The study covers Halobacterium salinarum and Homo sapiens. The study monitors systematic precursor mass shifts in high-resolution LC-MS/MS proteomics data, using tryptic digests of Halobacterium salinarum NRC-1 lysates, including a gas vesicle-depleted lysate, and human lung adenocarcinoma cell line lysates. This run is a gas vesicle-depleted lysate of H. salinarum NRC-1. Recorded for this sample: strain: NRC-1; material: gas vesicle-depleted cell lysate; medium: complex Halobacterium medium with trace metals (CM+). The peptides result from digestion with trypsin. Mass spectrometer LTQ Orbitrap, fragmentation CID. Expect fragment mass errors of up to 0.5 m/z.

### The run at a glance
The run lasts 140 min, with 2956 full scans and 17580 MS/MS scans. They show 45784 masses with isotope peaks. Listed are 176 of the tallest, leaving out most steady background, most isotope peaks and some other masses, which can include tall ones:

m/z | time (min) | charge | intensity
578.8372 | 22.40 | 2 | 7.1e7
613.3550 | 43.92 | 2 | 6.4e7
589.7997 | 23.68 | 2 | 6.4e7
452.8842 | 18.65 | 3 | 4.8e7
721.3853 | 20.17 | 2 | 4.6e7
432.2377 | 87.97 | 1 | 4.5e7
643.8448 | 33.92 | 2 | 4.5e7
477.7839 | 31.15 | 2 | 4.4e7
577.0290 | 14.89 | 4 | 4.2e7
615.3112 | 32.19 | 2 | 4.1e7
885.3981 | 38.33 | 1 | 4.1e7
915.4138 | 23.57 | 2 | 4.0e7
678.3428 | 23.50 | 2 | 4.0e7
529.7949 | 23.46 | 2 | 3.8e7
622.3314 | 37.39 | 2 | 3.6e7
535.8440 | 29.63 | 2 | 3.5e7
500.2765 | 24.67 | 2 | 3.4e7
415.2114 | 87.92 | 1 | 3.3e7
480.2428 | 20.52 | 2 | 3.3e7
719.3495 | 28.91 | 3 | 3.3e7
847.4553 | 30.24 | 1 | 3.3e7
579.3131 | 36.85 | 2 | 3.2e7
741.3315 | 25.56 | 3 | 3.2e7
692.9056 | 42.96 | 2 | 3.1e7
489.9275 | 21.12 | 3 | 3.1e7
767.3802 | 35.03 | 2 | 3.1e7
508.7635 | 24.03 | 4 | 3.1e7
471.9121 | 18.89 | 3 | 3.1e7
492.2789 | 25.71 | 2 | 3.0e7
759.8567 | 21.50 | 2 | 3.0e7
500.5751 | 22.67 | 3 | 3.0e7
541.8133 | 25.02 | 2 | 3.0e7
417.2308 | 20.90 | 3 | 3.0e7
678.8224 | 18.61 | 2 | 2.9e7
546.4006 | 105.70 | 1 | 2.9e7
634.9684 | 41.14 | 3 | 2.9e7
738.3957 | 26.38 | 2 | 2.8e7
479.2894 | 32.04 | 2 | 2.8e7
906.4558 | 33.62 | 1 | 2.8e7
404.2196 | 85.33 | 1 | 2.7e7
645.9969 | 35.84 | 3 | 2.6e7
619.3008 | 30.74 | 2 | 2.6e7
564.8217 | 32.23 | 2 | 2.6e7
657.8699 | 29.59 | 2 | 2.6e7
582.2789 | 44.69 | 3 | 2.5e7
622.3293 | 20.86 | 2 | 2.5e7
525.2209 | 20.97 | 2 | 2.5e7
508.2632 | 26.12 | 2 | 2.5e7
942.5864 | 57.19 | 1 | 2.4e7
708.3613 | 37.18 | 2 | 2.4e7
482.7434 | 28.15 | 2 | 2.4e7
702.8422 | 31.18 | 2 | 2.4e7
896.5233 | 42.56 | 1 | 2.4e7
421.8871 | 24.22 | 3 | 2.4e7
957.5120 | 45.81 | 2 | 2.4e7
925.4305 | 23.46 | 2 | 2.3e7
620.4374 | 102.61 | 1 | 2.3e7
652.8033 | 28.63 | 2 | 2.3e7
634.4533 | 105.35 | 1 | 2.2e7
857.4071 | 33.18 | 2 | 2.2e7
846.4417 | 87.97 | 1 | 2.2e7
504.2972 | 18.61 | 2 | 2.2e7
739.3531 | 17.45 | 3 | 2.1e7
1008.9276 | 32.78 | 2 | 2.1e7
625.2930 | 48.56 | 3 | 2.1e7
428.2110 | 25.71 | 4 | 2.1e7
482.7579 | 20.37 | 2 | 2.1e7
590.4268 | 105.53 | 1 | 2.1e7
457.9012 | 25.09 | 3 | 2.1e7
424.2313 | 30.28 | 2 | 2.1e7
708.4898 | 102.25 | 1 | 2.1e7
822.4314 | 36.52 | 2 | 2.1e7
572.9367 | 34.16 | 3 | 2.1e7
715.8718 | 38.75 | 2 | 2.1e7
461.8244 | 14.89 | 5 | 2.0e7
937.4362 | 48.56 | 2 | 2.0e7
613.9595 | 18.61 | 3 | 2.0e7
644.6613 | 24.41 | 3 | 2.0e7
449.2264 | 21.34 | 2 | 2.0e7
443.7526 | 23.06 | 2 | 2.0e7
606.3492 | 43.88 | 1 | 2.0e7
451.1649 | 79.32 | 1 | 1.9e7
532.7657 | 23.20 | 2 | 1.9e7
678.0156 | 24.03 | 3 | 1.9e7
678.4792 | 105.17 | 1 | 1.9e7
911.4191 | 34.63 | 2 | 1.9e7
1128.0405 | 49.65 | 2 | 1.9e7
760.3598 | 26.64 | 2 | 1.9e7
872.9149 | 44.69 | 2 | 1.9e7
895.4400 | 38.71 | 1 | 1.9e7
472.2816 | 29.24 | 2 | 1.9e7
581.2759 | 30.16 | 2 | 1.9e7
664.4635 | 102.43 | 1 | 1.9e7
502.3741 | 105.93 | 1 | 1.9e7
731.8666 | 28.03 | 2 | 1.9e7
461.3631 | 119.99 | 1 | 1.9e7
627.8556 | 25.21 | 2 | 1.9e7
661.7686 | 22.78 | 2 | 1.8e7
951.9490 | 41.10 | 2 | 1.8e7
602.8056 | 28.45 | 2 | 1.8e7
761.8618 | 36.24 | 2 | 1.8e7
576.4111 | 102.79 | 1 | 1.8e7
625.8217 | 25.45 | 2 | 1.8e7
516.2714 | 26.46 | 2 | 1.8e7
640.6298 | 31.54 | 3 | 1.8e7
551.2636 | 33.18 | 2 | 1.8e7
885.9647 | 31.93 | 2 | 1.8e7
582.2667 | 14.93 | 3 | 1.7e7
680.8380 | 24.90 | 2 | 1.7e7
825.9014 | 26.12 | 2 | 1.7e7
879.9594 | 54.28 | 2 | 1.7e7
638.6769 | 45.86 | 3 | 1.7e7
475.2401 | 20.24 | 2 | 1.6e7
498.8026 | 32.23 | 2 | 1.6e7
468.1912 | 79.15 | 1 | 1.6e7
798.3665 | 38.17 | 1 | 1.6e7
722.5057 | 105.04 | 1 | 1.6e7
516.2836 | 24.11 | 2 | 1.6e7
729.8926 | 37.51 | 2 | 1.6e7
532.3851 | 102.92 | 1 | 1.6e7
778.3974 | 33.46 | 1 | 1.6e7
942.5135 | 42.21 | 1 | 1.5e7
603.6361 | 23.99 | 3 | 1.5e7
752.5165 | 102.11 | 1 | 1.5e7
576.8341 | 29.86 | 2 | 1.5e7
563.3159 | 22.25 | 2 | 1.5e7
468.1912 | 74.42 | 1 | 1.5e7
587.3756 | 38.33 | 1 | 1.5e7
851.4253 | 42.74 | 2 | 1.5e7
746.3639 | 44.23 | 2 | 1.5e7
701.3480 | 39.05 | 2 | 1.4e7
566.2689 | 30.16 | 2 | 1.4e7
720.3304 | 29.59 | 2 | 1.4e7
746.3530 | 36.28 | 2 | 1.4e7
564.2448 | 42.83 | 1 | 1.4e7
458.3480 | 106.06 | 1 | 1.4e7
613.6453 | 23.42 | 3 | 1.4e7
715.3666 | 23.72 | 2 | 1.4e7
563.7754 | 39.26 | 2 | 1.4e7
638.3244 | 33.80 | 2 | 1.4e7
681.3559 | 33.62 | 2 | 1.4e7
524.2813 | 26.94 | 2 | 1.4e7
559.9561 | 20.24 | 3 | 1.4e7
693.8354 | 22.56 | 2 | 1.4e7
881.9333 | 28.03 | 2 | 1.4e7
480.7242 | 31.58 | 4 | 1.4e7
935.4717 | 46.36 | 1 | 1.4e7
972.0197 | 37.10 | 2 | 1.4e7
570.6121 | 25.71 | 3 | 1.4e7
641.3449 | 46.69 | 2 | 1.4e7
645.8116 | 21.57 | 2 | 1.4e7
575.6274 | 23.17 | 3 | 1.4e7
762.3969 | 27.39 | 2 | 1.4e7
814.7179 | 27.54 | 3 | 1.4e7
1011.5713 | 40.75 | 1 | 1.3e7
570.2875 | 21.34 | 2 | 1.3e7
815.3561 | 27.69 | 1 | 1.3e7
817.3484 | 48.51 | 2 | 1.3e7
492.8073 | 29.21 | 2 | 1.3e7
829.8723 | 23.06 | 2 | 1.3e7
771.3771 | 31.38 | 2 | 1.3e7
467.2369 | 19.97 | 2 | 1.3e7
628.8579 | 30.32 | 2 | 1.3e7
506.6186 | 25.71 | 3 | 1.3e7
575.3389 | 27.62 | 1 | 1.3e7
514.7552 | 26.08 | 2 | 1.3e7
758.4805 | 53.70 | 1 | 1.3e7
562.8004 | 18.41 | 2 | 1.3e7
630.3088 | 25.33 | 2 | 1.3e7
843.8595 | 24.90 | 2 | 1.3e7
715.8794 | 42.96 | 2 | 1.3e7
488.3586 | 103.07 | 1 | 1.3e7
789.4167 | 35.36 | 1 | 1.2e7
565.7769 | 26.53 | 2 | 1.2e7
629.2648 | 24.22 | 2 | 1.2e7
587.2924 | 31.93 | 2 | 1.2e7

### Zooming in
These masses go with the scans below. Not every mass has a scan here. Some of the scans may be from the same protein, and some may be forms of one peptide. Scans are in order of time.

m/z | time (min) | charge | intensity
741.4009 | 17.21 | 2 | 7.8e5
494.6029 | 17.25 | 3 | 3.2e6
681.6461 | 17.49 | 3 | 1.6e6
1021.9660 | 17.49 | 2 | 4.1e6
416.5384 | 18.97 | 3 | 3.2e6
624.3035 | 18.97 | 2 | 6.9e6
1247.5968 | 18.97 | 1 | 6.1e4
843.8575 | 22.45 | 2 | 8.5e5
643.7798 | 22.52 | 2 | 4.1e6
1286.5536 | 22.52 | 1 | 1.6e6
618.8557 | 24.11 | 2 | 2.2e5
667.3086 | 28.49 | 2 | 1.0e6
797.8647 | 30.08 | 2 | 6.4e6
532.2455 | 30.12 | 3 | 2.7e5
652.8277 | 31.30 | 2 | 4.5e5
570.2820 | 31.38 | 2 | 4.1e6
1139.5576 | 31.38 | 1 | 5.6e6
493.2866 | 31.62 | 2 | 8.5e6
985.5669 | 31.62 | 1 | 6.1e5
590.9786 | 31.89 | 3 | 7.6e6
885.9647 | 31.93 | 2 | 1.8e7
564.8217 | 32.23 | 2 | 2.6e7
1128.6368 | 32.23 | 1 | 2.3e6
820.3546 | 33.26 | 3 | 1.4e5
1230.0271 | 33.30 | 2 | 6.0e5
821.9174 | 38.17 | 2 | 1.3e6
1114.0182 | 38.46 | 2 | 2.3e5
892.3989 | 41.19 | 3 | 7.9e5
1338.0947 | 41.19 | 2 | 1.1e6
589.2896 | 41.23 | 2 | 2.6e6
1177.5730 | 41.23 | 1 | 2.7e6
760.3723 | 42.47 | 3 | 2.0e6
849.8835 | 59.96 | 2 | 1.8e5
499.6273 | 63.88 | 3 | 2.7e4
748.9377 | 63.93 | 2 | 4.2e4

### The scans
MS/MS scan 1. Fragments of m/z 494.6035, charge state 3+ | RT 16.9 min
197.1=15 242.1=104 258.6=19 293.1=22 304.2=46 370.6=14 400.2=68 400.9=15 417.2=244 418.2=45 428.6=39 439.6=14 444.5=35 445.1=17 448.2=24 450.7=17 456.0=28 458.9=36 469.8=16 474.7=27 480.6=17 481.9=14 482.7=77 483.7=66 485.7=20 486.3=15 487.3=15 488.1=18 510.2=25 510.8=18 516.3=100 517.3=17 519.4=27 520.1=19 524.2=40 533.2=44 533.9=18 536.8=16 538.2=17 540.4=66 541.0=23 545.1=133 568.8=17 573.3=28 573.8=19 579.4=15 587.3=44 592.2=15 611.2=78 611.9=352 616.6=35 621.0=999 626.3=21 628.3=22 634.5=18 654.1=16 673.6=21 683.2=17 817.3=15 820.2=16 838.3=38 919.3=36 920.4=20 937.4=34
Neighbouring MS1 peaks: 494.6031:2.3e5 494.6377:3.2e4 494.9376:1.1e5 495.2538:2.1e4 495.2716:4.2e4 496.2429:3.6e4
Proposed peptides:
1. LKPATDGPDAVIER - confident, 99%
From: Isopentenyl-diphosphate delta-isomerase (fni, Q9HHE4)
Identified fragments: 304.2 = y2+; 417.2 = y3+; 516.3 = y4+; 587.3 = y5+; 621.0 = y12++; 242.1 = b2+; 626.3 = b6+; 448.2 = b9++; 533.2 = b11++; 611.9 = y12-H2O++; 474.7 = b10-H2O++; 418.2 = y3+ 13C; 517.3 = y4+ 13C

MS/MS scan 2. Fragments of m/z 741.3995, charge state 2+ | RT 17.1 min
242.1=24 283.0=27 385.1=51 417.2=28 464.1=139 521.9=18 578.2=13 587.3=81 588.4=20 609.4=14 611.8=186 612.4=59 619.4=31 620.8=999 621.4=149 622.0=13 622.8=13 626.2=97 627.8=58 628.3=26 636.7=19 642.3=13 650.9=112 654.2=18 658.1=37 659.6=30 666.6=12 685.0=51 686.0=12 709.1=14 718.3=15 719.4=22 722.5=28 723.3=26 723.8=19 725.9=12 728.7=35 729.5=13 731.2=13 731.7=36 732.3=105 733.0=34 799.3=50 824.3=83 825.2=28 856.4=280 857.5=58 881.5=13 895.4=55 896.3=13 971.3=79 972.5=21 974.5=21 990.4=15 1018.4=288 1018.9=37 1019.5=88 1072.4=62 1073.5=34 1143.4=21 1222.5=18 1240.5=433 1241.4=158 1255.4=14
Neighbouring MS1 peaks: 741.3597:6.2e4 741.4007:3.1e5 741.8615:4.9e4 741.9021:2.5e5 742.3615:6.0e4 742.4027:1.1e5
The same neutral mass as scan 1, at another charge and at about the same time. Recurring here: that scan's b2+, b6+, y3+, y5+ and y12++.
Proposed peptides:
1. LKPATDGPDAVIER - confident, 99%
From: Isopentenyl-diphosphate delta-isomerase (fni, Q9HHE4)
Identified fragments: 417.2 = y3+; 587.3 = y5+; 799.3 = y7+; 856.4 = y8+; 971.3 = y9+; 1072.4 = y10+; 1143.4 = y11+; 1240.5 = y12+; 620.8 = y12++; 685.0 = y13++; 242.1 = b2+; 626.2 = b6+; 895.4 = b9+; 611.8 = y12-H2O++; 732.3 = precursor-H2O++; 588.4 = y5+ 13C; 857.5 = y8+ 13C; 896.3 = b9+ 13C; 972.5 = y9+ 13C; 1073.5 = y10+ 13C; 1241.4 = y12+ 13C

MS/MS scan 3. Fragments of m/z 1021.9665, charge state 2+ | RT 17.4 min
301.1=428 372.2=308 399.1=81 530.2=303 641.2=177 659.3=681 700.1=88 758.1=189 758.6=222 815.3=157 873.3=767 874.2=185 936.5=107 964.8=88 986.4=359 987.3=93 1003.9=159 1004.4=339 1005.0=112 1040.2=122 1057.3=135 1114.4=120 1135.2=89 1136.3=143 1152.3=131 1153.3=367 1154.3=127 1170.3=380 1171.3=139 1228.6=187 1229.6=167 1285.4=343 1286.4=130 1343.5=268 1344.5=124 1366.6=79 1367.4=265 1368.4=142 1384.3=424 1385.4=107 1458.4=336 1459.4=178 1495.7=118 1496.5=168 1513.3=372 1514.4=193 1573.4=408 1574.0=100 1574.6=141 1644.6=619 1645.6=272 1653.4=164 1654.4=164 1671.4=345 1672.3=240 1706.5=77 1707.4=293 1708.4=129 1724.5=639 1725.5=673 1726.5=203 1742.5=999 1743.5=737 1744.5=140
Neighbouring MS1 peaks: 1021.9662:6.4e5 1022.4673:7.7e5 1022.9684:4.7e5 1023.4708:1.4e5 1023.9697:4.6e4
Proposed peptides:
1. NGQVADDDNQIDVEGTAPGK - confident, 99%
From: Cell surface glycoprotein (csg, P0DME1)
Identified fragments: 301.1 = y3+; 372.2 = y4+; 530.2 = y6+; 659.3 = y7+; 758.1 = y8+; 873.3 = y9+; 986.4 = y10+; 1114.4 = y11+; 1228.6 = y12+; 1343.5 = y13+; 1458.4 = y14+; 1573.4 = y15+; 1644.6 = y16+; 936.5 = y18++; 964.8 = y19++; 399.1 = b4+; 700.1 = b7+; 815.3 = b8+; 1057.3 = b10+; 1170.3 = b11+; 1285.4 = b12+; 1384.3 = b13+; 1513.3 = b14+; 1671.4 = b16+; 1742.5 = b17+; 641.2 = y7-H2O+; 1040.2 = b10-NH3+; 1152.3 = b11-H2O+; 1153.3 = b11-NH3+; 1366.6 = b13-H2O+; 1367.4 = b13-NH3+; 1496.5 = b14-NH3+; 1653.4 = b16-H2O+; 874.2 = y9+ 13C; 987.3 = y10+ 13C; 1154.3 = b11-NH3+ 13C; 1171.3 = b11+ 13C; 1229.6 = y12+ 13C; 1286.4 = b12+ 13C; 1344.5 = y13+ 13C; 1368.4 = b13-NH3+ 13C; 1385.4 = b13+ 13C; 1459.4 = y14+ 13C; 1514.4 = b14+ 13C; 1645.6 = y16+ 13C; 1654.4 = b16-H2O+ 13C; 1672.3 = b16+ 13C

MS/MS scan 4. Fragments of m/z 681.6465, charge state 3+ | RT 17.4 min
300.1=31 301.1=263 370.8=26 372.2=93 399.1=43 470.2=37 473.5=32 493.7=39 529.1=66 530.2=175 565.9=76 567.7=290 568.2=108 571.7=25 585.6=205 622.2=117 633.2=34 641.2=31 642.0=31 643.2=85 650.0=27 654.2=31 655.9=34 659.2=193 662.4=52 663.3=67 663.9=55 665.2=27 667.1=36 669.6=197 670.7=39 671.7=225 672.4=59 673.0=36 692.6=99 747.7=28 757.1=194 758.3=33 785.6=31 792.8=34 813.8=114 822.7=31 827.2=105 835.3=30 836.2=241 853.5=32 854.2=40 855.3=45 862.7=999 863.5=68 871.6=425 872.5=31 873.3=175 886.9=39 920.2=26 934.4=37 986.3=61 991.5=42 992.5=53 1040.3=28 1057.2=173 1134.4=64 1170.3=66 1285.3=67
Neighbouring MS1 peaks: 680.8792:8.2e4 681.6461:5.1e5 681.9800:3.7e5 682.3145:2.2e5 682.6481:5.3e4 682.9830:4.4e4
The same neutral mass as scan 3, at another charge and at about the same time. Shared peaks include scan 3's b10+, b11+, b12+, y3+, y4+, y6+, y7+ and y9+.
Proposed peptides:
1. NGQVADDDNQIDVEGTAPGK - confident, 99%
From: Cell surface glycoprotein (csg, P0DME1)
Identified fragments: 301.1 = y3+; 372.2 = y4+; 530.2 = y6+; 659.2 = y7+; 873.3 = y9+; 493.7 = y10++; 672.4 = y13++; 822.7 = y16++; 300.1 = b3+; 399.1 = b4+; 470.2 = b5+; 1057.2 = b10+; 529.1 = b10++; 1170.3 = b11+; 585.6 = b11++; 1285.3 = b12+; 643.2 = b12++; 692.6 = b13++; 757.1 = b14++; 836.2 = b16++; 871.6 = b17++; 855.3 = y9-H2O+; 813.8 = y16-H2O++; 1040.3 = b10-NH3+; 827.2 = b16-H2O++; 862.7 = b17-H2O++

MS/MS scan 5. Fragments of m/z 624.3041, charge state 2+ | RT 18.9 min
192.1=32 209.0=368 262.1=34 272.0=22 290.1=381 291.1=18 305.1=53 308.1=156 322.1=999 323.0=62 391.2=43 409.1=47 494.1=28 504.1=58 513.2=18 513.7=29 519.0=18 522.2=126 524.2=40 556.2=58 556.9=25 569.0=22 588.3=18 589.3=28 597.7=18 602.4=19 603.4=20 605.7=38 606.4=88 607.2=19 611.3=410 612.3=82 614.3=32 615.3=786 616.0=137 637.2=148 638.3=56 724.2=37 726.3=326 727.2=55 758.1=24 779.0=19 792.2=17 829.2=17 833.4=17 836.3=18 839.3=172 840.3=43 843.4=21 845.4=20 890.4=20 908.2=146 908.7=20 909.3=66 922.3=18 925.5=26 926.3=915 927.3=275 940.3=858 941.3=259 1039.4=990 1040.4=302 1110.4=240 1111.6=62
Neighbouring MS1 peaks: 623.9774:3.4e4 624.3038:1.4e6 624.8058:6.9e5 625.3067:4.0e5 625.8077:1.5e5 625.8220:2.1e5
Proposed peptides:
1. HAVTIDSSDFR - confident, 99%
From: Cell surface glycoprotein (csg, P0DME1)
Identified fragments: 322.1 = y2+; 524.2 = y4+; 611.3 = y5+; 726.3 = y6+; 839.3 = y7+; 940.3 = y8+; 1039.4 = y9+; 1110.4 = y10+; 209.0 = b2+; 308.1 = b3+; 409.1 = b4+; 522.2 = b5+; 637.2 = b6+; 724.2 = b7+; 926.3 = b9+; 305.1 = y2-NH3+; 922.3 = y8-H2O+; 290.1 = b3-H2O+; 391.2 = b4-H2O+; 504.1 = b5-H2O+; 908.2 = b9-H2O+; 494.1 = a5+; 615.3 = precursor-H2O++; 616.0 = precursor-NH3++; 612.3 = y5+ 13C; 638.3 = b6+ 13C; 727.2 = y6+ 13C; 840.3 = y7+ 13C; 927.3 = b9+ 13C; 941.3 = y8+ 13C; 1040.4 = y9+ 13C; 1111.6 = y10+ 13C

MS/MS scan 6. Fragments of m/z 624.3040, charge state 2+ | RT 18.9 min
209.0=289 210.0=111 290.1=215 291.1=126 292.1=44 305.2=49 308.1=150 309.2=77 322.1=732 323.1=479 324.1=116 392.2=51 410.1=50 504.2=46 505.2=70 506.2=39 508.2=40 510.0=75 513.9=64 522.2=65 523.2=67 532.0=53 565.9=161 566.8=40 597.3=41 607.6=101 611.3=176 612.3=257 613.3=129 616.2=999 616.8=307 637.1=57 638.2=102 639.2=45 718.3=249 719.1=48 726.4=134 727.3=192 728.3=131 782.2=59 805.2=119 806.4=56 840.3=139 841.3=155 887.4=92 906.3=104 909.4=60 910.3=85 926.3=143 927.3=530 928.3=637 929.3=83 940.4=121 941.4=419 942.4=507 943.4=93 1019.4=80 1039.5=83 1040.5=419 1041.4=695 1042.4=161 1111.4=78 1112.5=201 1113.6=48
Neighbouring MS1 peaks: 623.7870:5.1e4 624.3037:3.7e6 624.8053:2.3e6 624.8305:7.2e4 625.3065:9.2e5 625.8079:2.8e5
The same precursor as scan 5 and at about the same time. Recurring here: that scan's b5+, b6+, b9+, y2+, y5+, y6+, y8+ and y9+.
Proposed peptides:
1. HAVTIDSSDFR - confident, 99%
From: Cell surface glycoprotein (csg, P0DME1)
Identified fragments: 322.1 = y2+; 611.3 = y5+; 726.4 = y6+; 940.4 = y8+; 1039.5 = y9+; 209.0 = b2+; 308.1 = b3+; 522.2 = b5+; 637.1 = b6+; 926.3 = b9+; 305.2 = y2-NH3+; 290.1 = b3-H2O+; 504.2 = b5-H2O+; 616.2 = precursor-NH3++

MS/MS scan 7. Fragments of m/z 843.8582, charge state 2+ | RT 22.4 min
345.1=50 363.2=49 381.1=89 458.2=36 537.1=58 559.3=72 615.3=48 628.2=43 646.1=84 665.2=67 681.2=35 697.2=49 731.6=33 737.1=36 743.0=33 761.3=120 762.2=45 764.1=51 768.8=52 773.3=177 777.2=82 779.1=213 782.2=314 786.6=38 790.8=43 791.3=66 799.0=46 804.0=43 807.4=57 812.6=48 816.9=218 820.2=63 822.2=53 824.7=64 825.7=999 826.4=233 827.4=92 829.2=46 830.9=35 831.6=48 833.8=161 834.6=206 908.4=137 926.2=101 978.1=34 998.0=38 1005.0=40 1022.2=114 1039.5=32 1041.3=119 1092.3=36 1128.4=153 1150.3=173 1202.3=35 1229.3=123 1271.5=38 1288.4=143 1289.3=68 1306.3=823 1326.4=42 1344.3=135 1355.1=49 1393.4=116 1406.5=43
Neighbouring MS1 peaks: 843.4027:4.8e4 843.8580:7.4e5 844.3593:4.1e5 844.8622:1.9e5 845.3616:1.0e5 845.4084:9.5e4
Proposed peptides:
1. DNIDTSDFNQGVSSTS - confident, 99%
From: Cell surface glycoprotein (csg, P0DME1)
Identified fragments: 381.1 = y4+; 537.1 = y6+; 665.2 = y7+; 779.1 = y8+; 926.2 = y9+; 1041.3 = y10+; 1128.4 = y11+; 1229.3 = y12+; 1344.3 = y13+; 458.2 = b4+; 646.1 = b6+; 1022.2 = b9+; 1150.3 = b10+; 1306.3 = b12+; 1393.4 = b13+; 1326.4 = y13-H2O+; 628.2 = b6-H2O+; 743.0 = b7-H2O+; 1288.4 = b12-H2O+; 761.3 = b7+ or y8-H2O+; 908.4 = b8+ or y9-H2O+; 834.6 = precursor-H2O++

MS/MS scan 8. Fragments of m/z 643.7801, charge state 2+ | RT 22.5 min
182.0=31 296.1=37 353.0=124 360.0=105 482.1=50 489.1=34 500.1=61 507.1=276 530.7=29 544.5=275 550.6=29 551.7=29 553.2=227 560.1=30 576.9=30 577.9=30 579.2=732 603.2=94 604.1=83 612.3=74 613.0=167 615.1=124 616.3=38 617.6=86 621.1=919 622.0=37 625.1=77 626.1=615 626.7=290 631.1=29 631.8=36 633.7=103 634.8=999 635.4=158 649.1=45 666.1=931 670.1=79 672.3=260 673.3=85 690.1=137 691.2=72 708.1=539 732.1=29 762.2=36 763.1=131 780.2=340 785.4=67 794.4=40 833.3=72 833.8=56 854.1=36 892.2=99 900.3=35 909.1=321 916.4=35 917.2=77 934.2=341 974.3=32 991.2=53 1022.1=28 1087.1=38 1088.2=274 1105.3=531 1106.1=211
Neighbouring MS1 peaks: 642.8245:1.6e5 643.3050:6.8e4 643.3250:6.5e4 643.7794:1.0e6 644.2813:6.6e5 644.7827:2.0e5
Proposed peptides:
1. YTIENSPEGNY - confident, 99%
From: Cell surface glycoprotein (csg, P0DME1)
Identified fragments: 182.0 = y1+; 296.1 = y2+; 353.0 = y3+; 482.1 = y4+; 579.2 = y5+; 666.1 = y6+; 780.2 = y7+; 909.1 = y8+; 507.1 = b4+; 621.1 = b5+; 708.1 = b6+; 934.2 = b8+; 991.2 = b9+; 1105.3 = b10+; 649.1 = y6-NH3+; 762.2 = y7-H2O+; 763.1 = y7-NH3+; 892.2 = y8-NH3+; 360.0 = b3-H2O+; 489.1 = b4-H2O+; 603.2 = b5-H2O+; 690.1 = b6-H2O+; 917.2 = b8-NH3+; 974.3 = b9-NH3+; 634.8 = precursor-H2O++; 622.0 = b5+ 13C; 1106.1 = b10+ 13C

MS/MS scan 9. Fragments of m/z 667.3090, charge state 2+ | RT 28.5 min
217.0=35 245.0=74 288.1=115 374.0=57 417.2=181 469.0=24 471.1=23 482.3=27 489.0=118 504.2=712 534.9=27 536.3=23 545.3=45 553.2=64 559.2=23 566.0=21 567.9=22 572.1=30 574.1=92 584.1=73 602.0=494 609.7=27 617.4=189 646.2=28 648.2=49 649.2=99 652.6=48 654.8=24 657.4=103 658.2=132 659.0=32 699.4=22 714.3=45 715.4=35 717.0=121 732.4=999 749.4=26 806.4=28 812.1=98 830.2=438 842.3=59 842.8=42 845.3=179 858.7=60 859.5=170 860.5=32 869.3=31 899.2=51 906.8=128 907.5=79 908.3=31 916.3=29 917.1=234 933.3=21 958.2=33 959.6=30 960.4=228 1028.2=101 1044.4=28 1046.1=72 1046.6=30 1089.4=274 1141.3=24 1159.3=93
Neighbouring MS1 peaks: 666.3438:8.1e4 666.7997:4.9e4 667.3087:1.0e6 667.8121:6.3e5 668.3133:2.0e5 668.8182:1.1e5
Proposed peptides:
1. DEEDIDISELR - confident, 99%
From: Cell surface glycoprotein (csg, P0DME1)
Identified fragments: 288.1 = y2+; 417.2 = y3+; 504.2 = y4+; 617.4 = y5+; 732.4 = y6+; 845.3 = y7+; 960.4 = y8+; 1089.4 = y9+; 545.3 = y9++; 609.7 = y10++; 245.0 = b2+; 374.0 = b3+; 489.0 = b4+; 602.0 = b5+; 717.0 = b6+; 830.2 = b7+; 917.1 = b8+; 1159.3 = b10+; 714.3 = y6-H2O+; 471.1 = b4-H2O+; 584.1 = b5-H2O+; 812.1 = b7-H2O+; 899.2 = b8-H2O+; 1028.2 = b9-H2O+; 1141.3 = b10-H2O+; 217.0 = a2+; 574.1 = a5+; 658.2 = precursor-H2O++

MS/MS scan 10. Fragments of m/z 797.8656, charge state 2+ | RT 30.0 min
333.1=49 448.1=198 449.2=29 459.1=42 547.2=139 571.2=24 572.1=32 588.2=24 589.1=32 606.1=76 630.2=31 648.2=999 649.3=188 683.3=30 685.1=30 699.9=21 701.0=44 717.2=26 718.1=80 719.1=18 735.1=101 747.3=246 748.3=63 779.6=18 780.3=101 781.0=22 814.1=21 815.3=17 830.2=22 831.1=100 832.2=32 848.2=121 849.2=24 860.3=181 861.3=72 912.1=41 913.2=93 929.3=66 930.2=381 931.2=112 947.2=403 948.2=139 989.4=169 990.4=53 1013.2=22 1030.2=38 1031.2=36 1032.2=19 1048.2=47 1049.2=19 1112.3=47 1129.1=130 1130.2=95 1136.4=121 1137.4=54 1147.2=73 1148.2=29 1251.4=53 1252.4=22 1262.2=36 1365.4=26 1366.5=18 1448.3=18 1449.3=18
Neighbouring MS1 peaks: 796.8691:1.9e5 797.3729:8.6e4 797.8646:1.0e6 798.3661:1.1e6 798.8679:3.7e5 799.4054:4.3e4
Proposed peptides:
1. DNNDFELVTVDGEK - confident, 99%
From: Cell surface glycoprotein (csg, P0DME1)
Identified fragments: 333.1 = y3+; 448.1 = y4+; 547.2 = y5+; 648.2 = y6+; 747.3 = y7+; 860.3 = y8+; 989.4 = y9+; 1136.4 = y10+; 1251.4 = y11+; 1365.4 = y12+; 683.3 = y12++; 459.1 = b4+; 606.1 = b5+; 735.1 = b6+; 848.2 = b7+; 947.2 = b8+; 1147.2 = b10+; 630.2 = y6-H2O+; 589.1 = b5-NH3+; 717.2 = b6-H2O+; 718.1 = b6-NH3+; 830.2 = b7-H2O+; 831.1 = b7-NH3+; 929.3 = b8-H2O+; 930.2 = b8-NH3+; 449.2 = y4+ 13C; 649.3 = y6+ 13C; 719.1 = b6-NH3+ 13C; 748.3 = y7+ 13C; 832.2 = b7-NH3+ 13C; 849.2 = b7+ 13C; 861.3 = y8+ 13C; 931.2 = b8-NH3+ 13C; 948.2 = b8+ 13C; 990.4 = y9+ 13C; 1137.4 = y10+ 13C; 1148.2 = b10+ 13C; 1252.4 = y11+ 13C; 1366.5 = y12+ 13C

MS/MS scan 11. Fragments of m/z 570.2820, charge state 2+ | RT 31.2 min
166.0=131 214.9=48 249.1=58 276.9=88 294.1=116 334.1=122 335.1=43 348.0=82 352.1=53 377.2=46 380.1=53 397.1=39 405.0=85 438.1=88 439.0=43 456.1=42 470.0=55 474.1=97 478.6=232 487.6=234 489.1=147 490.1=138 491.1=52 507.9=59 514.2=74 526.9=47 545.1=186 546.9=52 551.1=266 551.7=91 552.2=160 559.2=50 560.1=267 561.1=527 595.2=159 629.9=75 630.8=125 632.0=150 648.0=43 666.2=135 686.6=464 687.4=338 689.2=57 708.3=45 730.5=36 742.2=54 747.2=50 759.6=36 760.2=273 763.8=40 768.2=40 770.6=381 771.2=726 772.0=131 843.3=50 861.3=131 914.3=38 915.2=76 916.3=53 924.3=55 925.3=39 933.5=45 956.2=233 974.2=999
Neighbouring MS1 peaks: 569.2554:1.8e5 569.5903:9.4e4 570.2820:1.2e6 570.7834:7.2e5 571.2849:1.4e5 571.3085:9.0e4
Proposed peptides:
1. TEGSVASGATIF - confident, 99%
From: Cell surface glycoprotein (csg, P0DME1)
Identified fragments: 166.0 = y1+; 380.1 = y3+; 595.2 = y6+; 666.2 = y7+; 474.1 = b5+; 545.1 = b6+; 689.2 = b8+; 760.2 = b9+; 861.3 = b10+; 974.2 = b11+; 747.2 = y8-H2O+; 456.1 = b5-H2O+; 742.2 = b9-H2O+; 843.3 = b10-H2O+; 561.1 = precursor-H2O++

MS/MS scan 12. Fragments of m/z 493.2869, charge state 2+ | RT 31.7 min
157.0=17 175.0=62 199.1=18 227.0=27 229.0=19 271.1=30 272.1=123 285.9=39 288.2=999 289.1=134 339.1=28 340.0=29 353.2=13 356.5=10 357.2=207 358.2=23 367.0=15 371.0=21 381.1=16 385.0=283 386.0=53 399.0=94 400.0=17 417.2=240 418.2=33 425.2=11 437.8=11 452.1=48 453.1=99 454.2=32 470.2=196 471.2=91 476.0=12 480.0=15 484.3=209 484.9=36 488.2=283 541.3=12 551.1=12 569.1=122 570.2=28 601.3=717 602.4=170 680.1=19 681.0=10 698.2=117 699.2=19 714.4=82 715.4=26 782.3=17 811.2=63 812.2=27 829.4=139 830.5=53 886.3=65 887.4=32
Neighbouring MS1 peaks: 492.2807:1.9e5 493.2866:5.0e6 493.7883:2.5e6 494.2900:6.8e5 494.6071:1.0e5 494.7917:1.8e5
Proposed peptides:
1. VGDLIAELR - confident, 99%
From: Isopentenyl-diphosphate delta-isomerase (fni, Q9HHE4)
Identified fragments: 175.0 = y1+; 288.2 = y2+; 417.2 = y3+; 488.2 = y4+; 601.3 = y5+; 714.4 = y6+; 829.4 = y7+; 886.3 = y8+; 272.1 = b3+; 385.0 = b4+; 698.2 = b7+; 811.2 = b8+; 271.1 = y2-NH3+; 357.2 = a4+; 470.2 = y4-H2O+ or a5+; 484.3 = precursor-H2O++; 386.0 = b4+ 13C; 418.2 = y3+ 13C; 602.4 = y5+ 13C; 699.2 = b7+ 13C; 715.4 = y6+ 13C; 812.2 = b8+ 13C; 830.5 = y7+ 13C; 887.4 = y8+ 13C

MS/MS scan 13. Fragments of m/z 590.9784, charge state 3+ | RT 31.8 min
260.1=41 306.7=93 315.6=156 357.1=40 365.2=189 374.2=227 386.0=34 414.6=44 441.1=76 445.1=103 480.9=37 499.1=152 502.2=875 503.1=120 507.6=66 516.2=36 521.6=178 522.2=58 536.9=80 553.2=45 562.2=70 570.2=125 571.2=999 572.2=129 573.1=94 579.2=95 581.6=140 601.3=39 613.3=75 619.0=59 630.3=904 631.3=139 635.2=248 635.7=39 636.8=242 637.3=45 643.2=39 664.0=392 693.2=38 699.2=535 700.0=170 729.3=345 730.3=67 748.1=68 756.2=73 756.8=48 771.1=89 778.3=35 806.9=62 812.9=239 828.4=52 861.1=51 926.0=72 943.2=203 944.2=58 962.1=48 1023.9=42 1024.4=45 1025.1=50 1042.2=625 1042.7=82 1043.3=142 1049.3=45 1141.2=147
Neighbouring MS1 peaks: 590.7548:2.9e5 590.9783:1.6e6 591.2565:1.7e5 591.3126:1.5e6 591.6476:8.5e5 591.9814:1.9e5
Proposed peptides:
1. ASLNLAEDEVVQGANLK - confident, 99%
From: Cell surface glycoprotein (csg, P0DME1)
Identified fragments: 260.1 = y2+; 374.2 = y3+; 445.1 = y4+; 502.2 = y5+; 630.3 = y6+; 315.6 = y6++; 729.3 = y7+; 365.2 = y7++; 828.4 = y8+; 414.6 = y8++; 536.9 = y10++; 601.3 = y11++; 636.8 = y12++; 693.2 = y13++; 806.9 = y15++; 386.0 = b4+; 499.1 = b5+; 570.2 = b6+; 943.2 = b9+; 1042.2 = b10+; 521.6 = b10++; 1141.2 = b11+; 571.2 = b11++; 635.2 = b12++; 664.0 = b13++; 812.9 = b16++; 357.1 = y3-NH3+; 553.2 = b6-NH3+; 1024.4 = b10-H2O+; 562.2 = b11-H2O++; 699.2 = b7+ or b14++; 503.1 = y5+ 13C; 631.3 = y6+ 13C; 730.3 = y7+ 13C; 944.2 = b9+ 13C

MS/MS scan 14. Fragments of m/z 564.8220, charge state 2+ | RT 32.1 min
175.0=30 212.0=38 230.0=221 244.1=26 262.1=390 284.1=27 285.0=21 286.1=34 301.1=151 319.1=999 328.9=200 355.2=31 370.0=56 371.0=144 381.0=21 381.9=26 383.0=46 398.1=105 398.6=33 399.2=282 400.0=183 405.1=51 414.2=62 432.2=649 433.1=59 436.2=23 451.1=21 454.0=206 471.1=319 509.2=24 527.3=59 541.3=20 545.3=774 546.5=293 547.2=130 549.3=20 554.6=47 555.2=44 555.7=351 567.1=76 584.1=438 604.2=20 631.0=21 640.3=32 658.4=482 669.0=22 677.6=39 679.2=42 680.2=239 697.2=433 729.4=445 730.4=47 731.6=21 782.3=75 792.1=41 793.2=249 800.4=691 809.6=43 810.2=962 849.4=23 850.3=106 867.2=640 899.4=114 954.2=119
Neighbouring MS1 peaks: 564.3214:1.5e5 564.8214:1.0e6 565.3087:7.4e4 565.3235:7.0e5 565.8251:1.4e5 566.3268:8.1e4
Proposed peptides:
1. DNVAAIIIGSR - confident, 99%
From: Cell surface glycoprotein (csg, P0DME1)
Identified fragments: 175.0 = y1+; 262.1 = y2+; 319.1 = y3+; 432.2 = y4+; 545.3 = y5+; 658.4 = y6+; 729.4 = y7+; 800.4 = y8+; 899.4 = y9+; 230.0 = b2+; 328.9 = b3+; 471.1 = b5+; 584.1 = b6+; 697.2 = b7+; 810.2 = b8+; 867.2 = b9+; 954.2 = b10+; 244.1 = y2-H2O+; 414.2 = y4-H2O+; 527.3 = y5-H2O+; 640.3 = y6-H2O+; 212.0 = b2-H2O+; 381.9 = b4-H2O+; 383.0 = b4-NH3+; 454.0 = b5-NH3+; 567.1 = b6-NH3+; 679.2 = b7-H2O+; 680.2 = b7-NH3+; 849.4 = b9-H2O+; 850.3 = b9-NH3+; 301.1 = a3+ or y3-H2O+; 555.7 = precursor-H2O++; 433.1 = y4+ 13C; 730.4 = y7+ 13C

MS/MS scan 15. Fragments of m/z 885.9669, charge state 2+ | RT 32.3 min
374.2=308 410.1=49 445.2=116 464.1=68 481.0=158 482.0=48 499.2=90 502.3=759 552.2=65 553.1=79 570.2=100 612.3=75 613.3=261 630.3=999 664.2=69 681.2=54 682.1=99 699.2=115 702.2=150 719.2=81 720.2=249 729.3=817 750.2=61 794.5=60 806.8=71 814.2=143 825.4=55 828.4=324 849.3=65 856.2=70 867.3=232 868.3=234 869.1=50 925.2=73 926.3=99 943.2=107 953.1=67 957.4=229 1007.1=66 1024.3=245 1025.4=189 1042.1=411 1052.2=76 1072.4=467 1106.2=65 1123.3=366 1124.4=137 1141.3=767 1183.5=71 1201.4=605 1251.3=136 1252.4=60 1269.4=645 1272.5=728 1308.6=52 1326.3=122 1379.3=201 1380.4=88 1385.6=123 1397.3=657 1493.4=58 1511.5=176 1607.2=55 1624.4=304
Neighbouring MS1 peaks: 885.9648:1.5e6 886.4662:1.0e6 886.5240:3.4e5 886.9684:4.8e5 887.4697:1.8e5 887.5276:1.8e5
The same neutral mass as scan 13, in a different charge state and at about the same time. Recurring here: scan 13's b11+, y3+, y4+, y5+, y6+, y7+, y8+ and y15++.
Proposed peptides:
1. ASLNLAEDEVVQGANLK - confident, 99%
From: Cell surface glycoprotein (csg, P0DME1)
Identified fragments: 374.2 = y3+; 445.2 = y4+; 502.3 = y5+; 630.3 = y6+; 729.3 = y7+; 828.4 = y8+; 957.4 = y9+; 1072.4 = y10+; 1201.4 = y11+; 1272.5 = y12+; 1385.6 = y13+; 750.2 = y14++; 806.8 = y15++; 499.2 = b5+; 570.2 = b6+; 699.2 = b7+; 814.2 = b8+; 943.2 = b9+; 1042.1 = b10+; 1141.3 = b11+; 1269.4 = b12+; 1326.3 = b13+; 1397.3 = b14+; 1511.5 = b15+; 1624.4 = b16+; 612.3 = y6-H2O+; 613.3 = y6-NH3+; 1183.5 = y11-H2O+; 481.0 = b5-H2O+; 552.2 = b6-H2O+; 553.1 = b6-NH3+; 681.2 = b7-H2O+; 682.1 = b7-NH3+; 925.2 = b9-H2O+; 926.3 = b9-NH3+; 1024.3 = b10-H2O+; 1123.3 = b11-H2O+; 1251.3 = b12-H2O+; 1308.6 = b13-H2O+; 1493.4 = b15-H2O+

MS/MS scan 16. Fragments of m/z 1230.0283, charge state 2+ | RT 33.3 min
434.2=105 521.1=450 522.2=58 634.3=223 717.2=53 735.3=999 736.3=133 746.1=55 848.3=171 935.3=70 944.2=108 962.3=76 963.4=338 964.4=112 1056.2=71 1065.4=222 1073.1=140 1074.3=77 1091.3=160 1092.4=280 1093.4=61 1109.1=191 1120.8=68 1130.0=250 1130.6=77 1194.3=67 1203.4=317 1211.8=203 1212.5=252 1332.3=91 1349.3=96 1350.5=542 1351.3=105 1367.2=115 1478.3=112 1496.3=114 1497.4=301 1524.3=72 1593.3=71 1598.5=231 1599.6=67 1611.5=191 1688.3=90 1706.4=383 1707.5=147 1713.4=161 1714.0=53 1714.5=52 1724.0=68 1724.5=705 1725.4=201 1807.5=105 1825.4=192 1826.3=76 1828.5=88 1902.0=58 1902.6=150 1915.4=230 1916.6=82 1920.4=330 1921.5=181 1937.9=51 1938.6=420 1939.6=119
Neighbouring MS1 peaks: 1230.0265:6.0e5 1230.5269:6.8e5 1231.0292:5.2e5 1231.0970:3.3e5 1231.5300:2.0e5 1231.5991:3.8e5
Proposed peptides:
1. SIEVDSDDTFEEEDITLSDGDK - confident, 99%
From: Cell surface glycoprotein (csg, P0DME1)
Identified fragments: 434.2 = y4+; 521.1 = y5+; 634.3 = y6+; 735.3 = y7+; 848.3 = y8+; 963.4 = y9+; 1092.4 = y10+; 1350.5 = y12+; 1497.4 = y13+; 1598.5 = y14+; 1713.4 = y15+; 1828.5 = y16+; 1915.4 = y17+; 1065.4 = y19++; 1130.0 = y20++; 746.1 = b7+; 962.3 = b9+; 1109.1 = b10+; 1367.2 = b12+; 1496.3 = b13+; 1611.5 = b14+; 1724.5 = b15+; 1825.4 = b16+; 1938.6 = b17+; 717.2 = y7-H2O+; 1056.2 = y19-H2O++; 1120.8 = y20-H2O++; 944.2 = b9-H2O+; 1091.3 = b10-H2O+; 1349.3 = b12-H2O+; 1478.3 = b13-H2O+; 1593.3 = b14-H2O+; 1807.5 = b16-H2O+; 522.2 = y5+ 13C; 736.3 = y7+ 13C; 964.4 = y9+ 13C; 1093.4 = y10+ 13C; 1351.3 = y12+ 13C; 1599.6 = y14+ 13C; 1725.4 = b15+ 13C; 1826.3 = b16+ 13C; 1916.6 = y17+ 13C; 1939.6 = b17+ 13C

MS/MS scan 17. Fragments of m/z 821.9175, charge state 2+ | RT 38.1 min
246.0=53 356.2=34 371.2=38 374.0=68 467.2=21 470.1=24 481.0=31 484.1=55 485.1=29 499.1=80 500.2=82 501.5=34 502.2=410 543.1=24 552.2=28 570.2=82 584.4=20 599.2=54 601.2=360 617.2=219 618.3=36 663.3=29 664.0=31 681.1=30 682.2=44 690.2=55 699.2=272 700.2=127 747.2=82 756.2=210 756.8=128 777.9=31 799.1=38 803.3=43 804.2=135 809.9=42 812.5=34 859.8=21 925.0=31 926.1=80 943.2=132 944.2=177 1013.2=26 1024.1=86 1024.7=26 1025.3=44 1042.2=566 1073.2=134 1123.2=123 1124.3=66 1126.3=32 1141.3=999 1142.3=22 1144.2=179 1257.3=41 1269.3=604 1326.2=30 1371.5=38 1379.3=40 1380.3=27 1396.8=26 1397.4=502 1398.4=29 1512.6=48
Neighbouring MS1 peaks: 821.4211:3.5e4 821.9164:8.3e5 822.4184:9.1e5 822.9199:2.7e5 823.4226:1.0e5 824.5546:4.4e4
Against scan 13, the neutral mass is about 128.09 Da lighter. Recurring here: scan 13's b5+, b6+, b9+, b10+ and b11+. Shifted by that mass: that scan's y3+ to 246.0 (y2+ here), y5+ to 374.0 (y4+ here), y6+ to 502.2 (y5+ here), y7+ to 601.2 (y6+ here).
Proposed peptides:
1. ASLNLAEDEVVQGANL - confident, 99%
From: Cell surface glycoprotein (csg, P0DME1)
Identified fragments: 246.0 = y2+; 374.0 = y4+; 502.2 = y5+; 601.2 = y6+; 944.2 = y9+; 1073.2 = y10+; 1144.2 = y11+; 1257.3 = y12+; 1371.5 = y13+; 499.1 = b5+; 570.2 = b6+; 699.2 = b7+; 943.2 = b9+; 1042.2 = b10+; 1141.3 = b11+; 1269.3 = b12+; 1397.4 = b14+; 484.1 = y5-H2O+; 1126.3 = y11-H2O+; 481.0 = b5-H2O+; 552.2 = b6-H2O+; 681.1 = b7-H2O+; 1123.2 = b11-H2O+; 1142.3 = b11+ 13C; 1398.4 = b14+ 13C

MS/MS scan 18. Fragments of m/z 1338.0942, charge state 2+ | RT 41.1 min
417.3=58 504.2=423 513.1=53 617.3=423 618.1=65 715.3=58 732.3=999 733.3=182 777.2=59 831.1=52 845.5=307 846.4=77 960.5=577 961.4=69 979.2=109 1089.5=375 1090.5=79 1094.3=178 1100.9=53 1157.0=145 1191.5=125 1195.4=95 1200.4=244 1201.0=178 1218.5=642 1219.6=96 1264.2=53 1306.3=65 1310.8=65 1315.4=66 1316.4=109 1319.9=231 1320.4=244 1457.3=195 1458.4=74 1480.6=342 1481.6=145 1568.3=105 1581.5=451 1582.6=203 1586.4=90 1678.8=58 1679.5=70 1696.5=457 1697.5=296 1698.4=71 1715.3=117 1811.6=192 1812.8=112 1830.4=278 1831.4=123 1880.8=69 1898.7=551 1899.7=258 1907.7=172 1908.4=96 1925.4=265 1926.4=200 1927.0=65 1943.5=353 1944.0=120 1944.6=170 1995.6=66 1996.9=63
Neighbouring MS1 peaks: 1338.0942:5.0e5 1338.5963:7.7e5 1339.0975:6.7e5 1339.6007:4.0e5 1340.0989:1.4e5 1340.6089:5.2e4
Relative to scan 9, this peptide measures about 1341.57 Da heavier. Recurring here: scan 9's y3+, y4+, y5+, y6+, y7+, y8+ and y9+. Shifted by that mass: that scan's b2+ to 1586.4 (b14+ here), b3+ to 1715.3 (b15+ here), b4+ to 1830.4 (b16+ here), b5+ to 1943.5 (b17+ here).
Proposed peptides:
1. FQSISVDSDDTFDEEDIDISELR - confident, 99%
From: Cell surface glycoprotein (csg, P0DME1)
Identified fragments: 417.3 = y3+; 504.2 = y4+; 617.3 = y5+; 732.3 = y6+; 845.5 = y7+; 960.5 = y8+; 1089.5 = y9+; 1218.5 = y10+; 1480.6 = y12+; 1581.5 = y13+; 1696.5 = y14+; 1811.6 = y15+; 1898.7 = y16+; 1100.9 = y19++; 1157.0 = y20++; 1201.0 = y21++; 777.2 = b7+; 979.2 = b9+; 1094.3 = b10+; 1195.4 = b11+; 1457.3 = b13+; 1586.4 = b14+; 1715.3 = b15+; 1830.4 = b16+; 1943.5 = b17+; 715.3 = y6-NH3+; 1315.4 = y11-H2O+; 1316.4 = y11-NH3+; 1678.8 = y14-H2O+; 1679.5 = y14-NH3+; 1880.8 = y16-H2O+; 1995.6 = y17-H2O+; 1996.9 = y17-NH3+; 1191.5 = y21-H2O++; 733.3 = y6+ 13C; 1090.5 = y9+ 13C; 1219.6 = y10+ 13C; 1458.4 = b13+ 13C; 1481.6 = y12+ 13C; 1582.6 = y13+ 13C; 1812.8 = y15+ 13C; 1831.4 = b16+ 13C; 1899.7 = y16+ 13C

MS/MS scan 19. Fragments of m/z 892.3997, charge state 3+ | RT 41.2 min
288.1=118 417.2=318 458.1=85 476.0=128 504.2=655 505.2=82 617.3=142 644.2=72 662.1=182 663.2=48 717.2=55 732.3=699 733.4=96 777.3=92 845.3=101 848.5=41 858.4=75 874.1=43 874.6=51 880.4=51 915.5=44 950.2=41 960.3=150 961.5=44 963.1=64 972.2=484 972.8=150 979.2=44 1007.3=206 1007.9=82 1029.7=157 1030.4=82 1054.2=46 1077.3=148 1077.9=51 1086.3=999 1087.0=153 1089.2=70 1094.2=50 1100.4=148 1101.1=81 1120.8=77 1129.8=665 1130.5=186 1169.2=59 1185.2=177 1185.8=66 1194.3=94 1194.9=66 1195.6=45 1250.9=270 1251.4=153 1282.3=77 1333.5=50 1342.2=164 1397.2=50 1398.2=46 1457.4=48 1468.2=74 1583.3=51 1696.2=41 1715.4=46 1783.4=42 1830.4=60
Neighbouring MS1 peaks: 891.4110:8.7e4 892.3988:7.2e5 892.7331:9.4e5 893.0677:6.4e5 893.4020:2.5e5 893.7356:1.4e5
The same neutral mass as scan 18, at another charge and at about the same time. The peaks in common include that scan's b13+, y3+, y4+, y5+, y6+, y7+, y8+ and y19++.
Proposed peptides:
1. FQSISVDSDDTFDEEDIDISELR - confident, 99%
From: Cell surface glycoprotein (csg, P0DME1)
Identified fragments: 288.1 = y2+; 417.2 = y3+; 504.2 = y4+; 617.3 = y5+; 732.3 = y6+; 845.3 = y7+; 960.3 = y8+; 1333.5 = y11+; 1007.3 = y17++; 1100.4 = y19++; 476.0 = b4+; 662.1 = b6+; 777.3 = b7+; 979.2 = b9+; 1094.2 = b10+; 1342.2 = b12+; 1457.4 = b13+; 858.4 = b15++; 972.2 = b17++; 1029.7 = b18++; 1086.3 = b19++; 1129.8 = b20++; 1194.3 = b21++; 1250.9 = b22++; 458.1 = b4-H2O+; 644.2 = b6-H2O+; 1120.8 = b20-H2O++; 1077.3 = b10-NH3+ or b19-H2O++; 505.2 = y4+ 13C; 663.2 = b6+ 13C; 733.4 = y6+ 13C; 961.5 = y8+ 13C

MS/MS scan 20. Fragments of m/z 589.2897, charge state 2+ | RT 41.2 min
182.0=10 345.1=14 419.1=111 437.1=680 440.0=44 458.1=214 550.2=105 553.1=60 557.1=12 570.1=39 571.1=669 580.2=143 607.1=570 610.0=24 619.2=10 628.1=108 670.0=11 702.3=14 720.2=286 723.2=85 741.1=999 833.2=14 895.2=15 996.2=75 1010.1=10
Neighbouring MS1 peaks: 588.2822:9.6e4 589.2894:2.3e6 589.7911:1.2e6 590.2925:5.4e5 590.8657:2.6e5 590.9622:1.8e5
Proposed peptides:
1. GGDDILGLPGTY - confident, 99%
From: Cell surface glycoprotein (csg, P0DME1)
Identified fragments: 182.0 = y1+; 437.1 = y4+; 550.2 = y5+; 607.1 = y6+; 720.2 = y7+; 458.1 = b5+; 571.1 = b6+; 628.1 = b7+; 741.1 = b8+; 996.2 = b11+; 419.1 = y4-H2O+; 440.0 = b5-H2O+; 553.1 = b6-H2O+; 610.0 = b7-H2O+; 723.2 = b8-H2O+; 580.2 = precursor-H2O++

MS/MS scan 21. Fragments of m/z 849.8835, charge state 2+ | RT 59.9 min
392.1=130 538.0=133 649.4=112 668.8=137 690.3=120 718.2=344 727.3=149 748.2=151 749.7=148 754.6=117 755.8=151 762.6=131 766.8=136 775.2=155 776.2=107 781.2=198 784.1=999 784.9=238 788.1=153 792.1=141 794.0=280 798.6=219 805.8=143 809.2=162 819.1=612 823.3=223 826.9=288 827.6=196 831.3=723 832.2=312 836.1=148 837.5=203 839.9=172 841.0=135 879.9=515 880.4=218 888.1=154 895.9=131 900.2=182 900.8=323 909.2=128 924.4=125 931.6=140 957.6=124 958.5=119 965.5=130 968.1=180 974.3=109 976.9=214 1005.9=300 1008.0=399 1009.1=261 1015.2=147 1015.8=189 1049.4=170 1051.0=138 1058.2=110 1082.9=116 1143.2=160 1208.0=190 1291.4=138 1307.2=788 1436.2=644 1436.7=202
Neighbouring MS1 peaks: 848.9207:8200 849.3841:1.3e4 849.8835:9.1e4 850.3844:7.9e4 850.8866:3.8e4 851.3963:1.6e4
Proposed peptides:
1. EYDIEMVEQAVEMI - confident, 98%
From: Isopentenyl-diphosphate delta-isomerase (fni, Q9HHE4)
Identified fragments: 392.1 = y3+; 690.3 = y6+; 819.1 = y7+; 1049.4 = y9+; 1291.4 = y11+; 781.2 = b6+; 879.9 = b7+; 1208.0 = b10+; 1307.2 = b11+; 1436.2 = b12+

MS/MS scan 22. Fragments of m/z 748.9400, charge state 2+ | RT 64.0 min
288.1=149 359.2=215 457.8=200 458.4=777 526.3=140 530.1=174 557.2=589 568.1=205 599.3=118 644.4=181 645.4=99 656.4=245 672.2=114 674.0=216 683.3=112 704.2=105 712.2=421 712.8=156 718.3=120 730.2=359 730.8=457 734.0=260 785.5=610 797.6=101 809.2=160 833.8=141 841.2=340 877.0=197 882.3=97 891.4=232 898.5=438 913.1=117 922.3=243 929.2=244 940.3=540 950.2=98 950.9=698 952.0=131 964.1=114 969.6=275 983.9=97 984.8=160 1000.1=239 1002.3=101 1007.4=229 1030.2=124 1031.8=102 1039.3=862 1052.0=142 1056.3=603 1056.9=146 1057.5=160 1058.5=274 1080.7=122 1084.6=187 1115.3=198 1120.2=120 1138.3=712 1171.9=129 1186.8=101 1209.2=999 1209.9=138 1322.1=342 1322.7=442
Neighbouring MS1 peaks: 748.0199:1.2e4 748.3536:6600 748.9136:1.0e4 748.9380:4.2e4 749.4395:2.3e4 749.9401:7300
Proposed peptides:
1. ADLLDAIEVVVALR - confident, 99%
From: Argininosuccinate lyase (argH, Q9HMQ3)
Identified fragments: 288.1 = y2+; 359.2 = y3+; 458.4 = y4+; 557.2 = y5+; 656.4 = y6+; 785.5 = y7+; 898.5 = y8+; 969.6 = y9+; 1084.6 = y10+; 712.2 = b7+; 841.2 = b8+; 940.3 = b9+; 1039.3 = b10+; 1138.3 = b11+; 1322.7 = b13+; 922.3 = b9-H2O+; 599.3 = b6+ or y11++

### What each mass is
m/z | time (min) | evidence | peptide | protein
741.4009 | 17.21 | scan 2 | LKPATDGPDAVIER | fni
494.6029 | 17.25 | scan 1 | LKPATDGPDAVIER | fni
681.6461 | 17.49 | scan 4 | NGQVADDDNQIDVEGTAPGK | csg
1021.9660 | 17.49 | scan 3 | NGQVADDDNQIDVEGTAPGK | csg
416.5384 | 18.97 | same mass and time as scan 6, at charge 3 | HAVTIDSSDFR | csg
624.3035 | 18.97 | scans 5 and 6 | HAVTIDSSDFR | csg
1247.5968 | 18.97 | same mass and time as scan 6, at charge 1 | HAVTIDSSDFR | csg
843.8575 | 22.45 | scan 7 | DNIDTSDFNQGVSSTS | csg
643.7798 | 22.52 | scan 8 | YTIENSPEGNY | csg
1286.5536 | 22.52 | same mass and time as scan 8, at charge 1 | YTIENSPEGNY | csg
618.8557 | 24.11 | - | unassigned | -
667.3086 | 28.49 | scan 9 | DEEDIDISELR | csg
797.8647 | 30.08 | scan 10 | DNNDFELVTVDGEK | csg
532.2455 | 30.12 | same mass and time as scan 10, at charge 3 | DNNDFELVTVDGEK | csg
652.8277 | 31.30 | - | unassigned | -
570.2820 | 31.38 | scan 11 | TEGSVASGATIF | csg
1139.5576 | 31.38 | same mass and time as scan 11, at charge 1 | TEGSVASGATIF | csg
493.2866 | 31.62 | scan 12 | VGDLIAELR | fni
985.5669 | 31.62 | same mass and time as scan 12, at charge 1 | VGDLIAELR | fni
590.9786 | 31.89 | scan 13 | ASLNLAEDEVVQGANLK | csg
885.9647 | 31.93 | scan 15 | ASLNLAEDEVVQGANLK | csg
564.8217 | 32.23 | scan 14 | DNVAAIIIGSR | csg
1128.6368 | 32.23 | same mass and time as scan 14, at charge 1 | DNVAAIIIGSR | csg
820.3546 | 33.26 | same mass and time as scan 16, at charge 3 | SIEVDSDDTFEEEDITLSDGDK | csg
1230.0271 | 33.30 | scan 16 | SIEVDSDDTFEEEDITLSDGDK | csg
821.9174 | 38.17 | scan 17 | ASLNLAEDEVVQGANL | csg
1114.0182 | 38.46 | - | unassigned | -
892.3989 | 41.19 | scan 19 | FQSISVDSDDTFDEEDIDISELR | csg
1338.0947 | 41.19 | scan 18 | FQSISVDSDDTFDEEDIDISELR | csg
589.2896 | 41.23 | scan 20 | GGDDILGLPGTY | csg
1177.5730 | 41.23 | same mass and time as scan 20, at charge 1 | GGDDILGLPGTY | csg
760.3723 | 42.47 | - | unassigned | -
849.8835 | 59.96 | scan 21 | EYDIEMVEQAVEMI | fni
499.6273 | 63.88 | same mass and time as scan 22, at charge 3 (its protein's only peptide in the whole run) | ADLLDAIEVVVALR | argH (rests on one peptide)
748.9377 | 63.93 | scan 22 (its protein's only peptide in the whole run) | ADLLDAIEVVVALR | argH (rests on one peptide)

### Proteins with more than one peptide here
- Scans 1, 2, 12 and 21: 3 peptides of Isopentenyl-diphosphate delta-isomerase (fni, Q9HHE4). These scans cover residues 138-151 and 302-324 of its 360 residues.
- Scans 3, 4, 5, 6, 7, 8, 9, 10, 11, 13, 14, 15, 16, 17, 18, 19 and 20: 13 peptides of Cell surface glycoprotein (csg, P0DME1). These scans cover residues 63-74, 262-300, 454-501, 520-535, 552-582 and 587-609 of its 852 residues.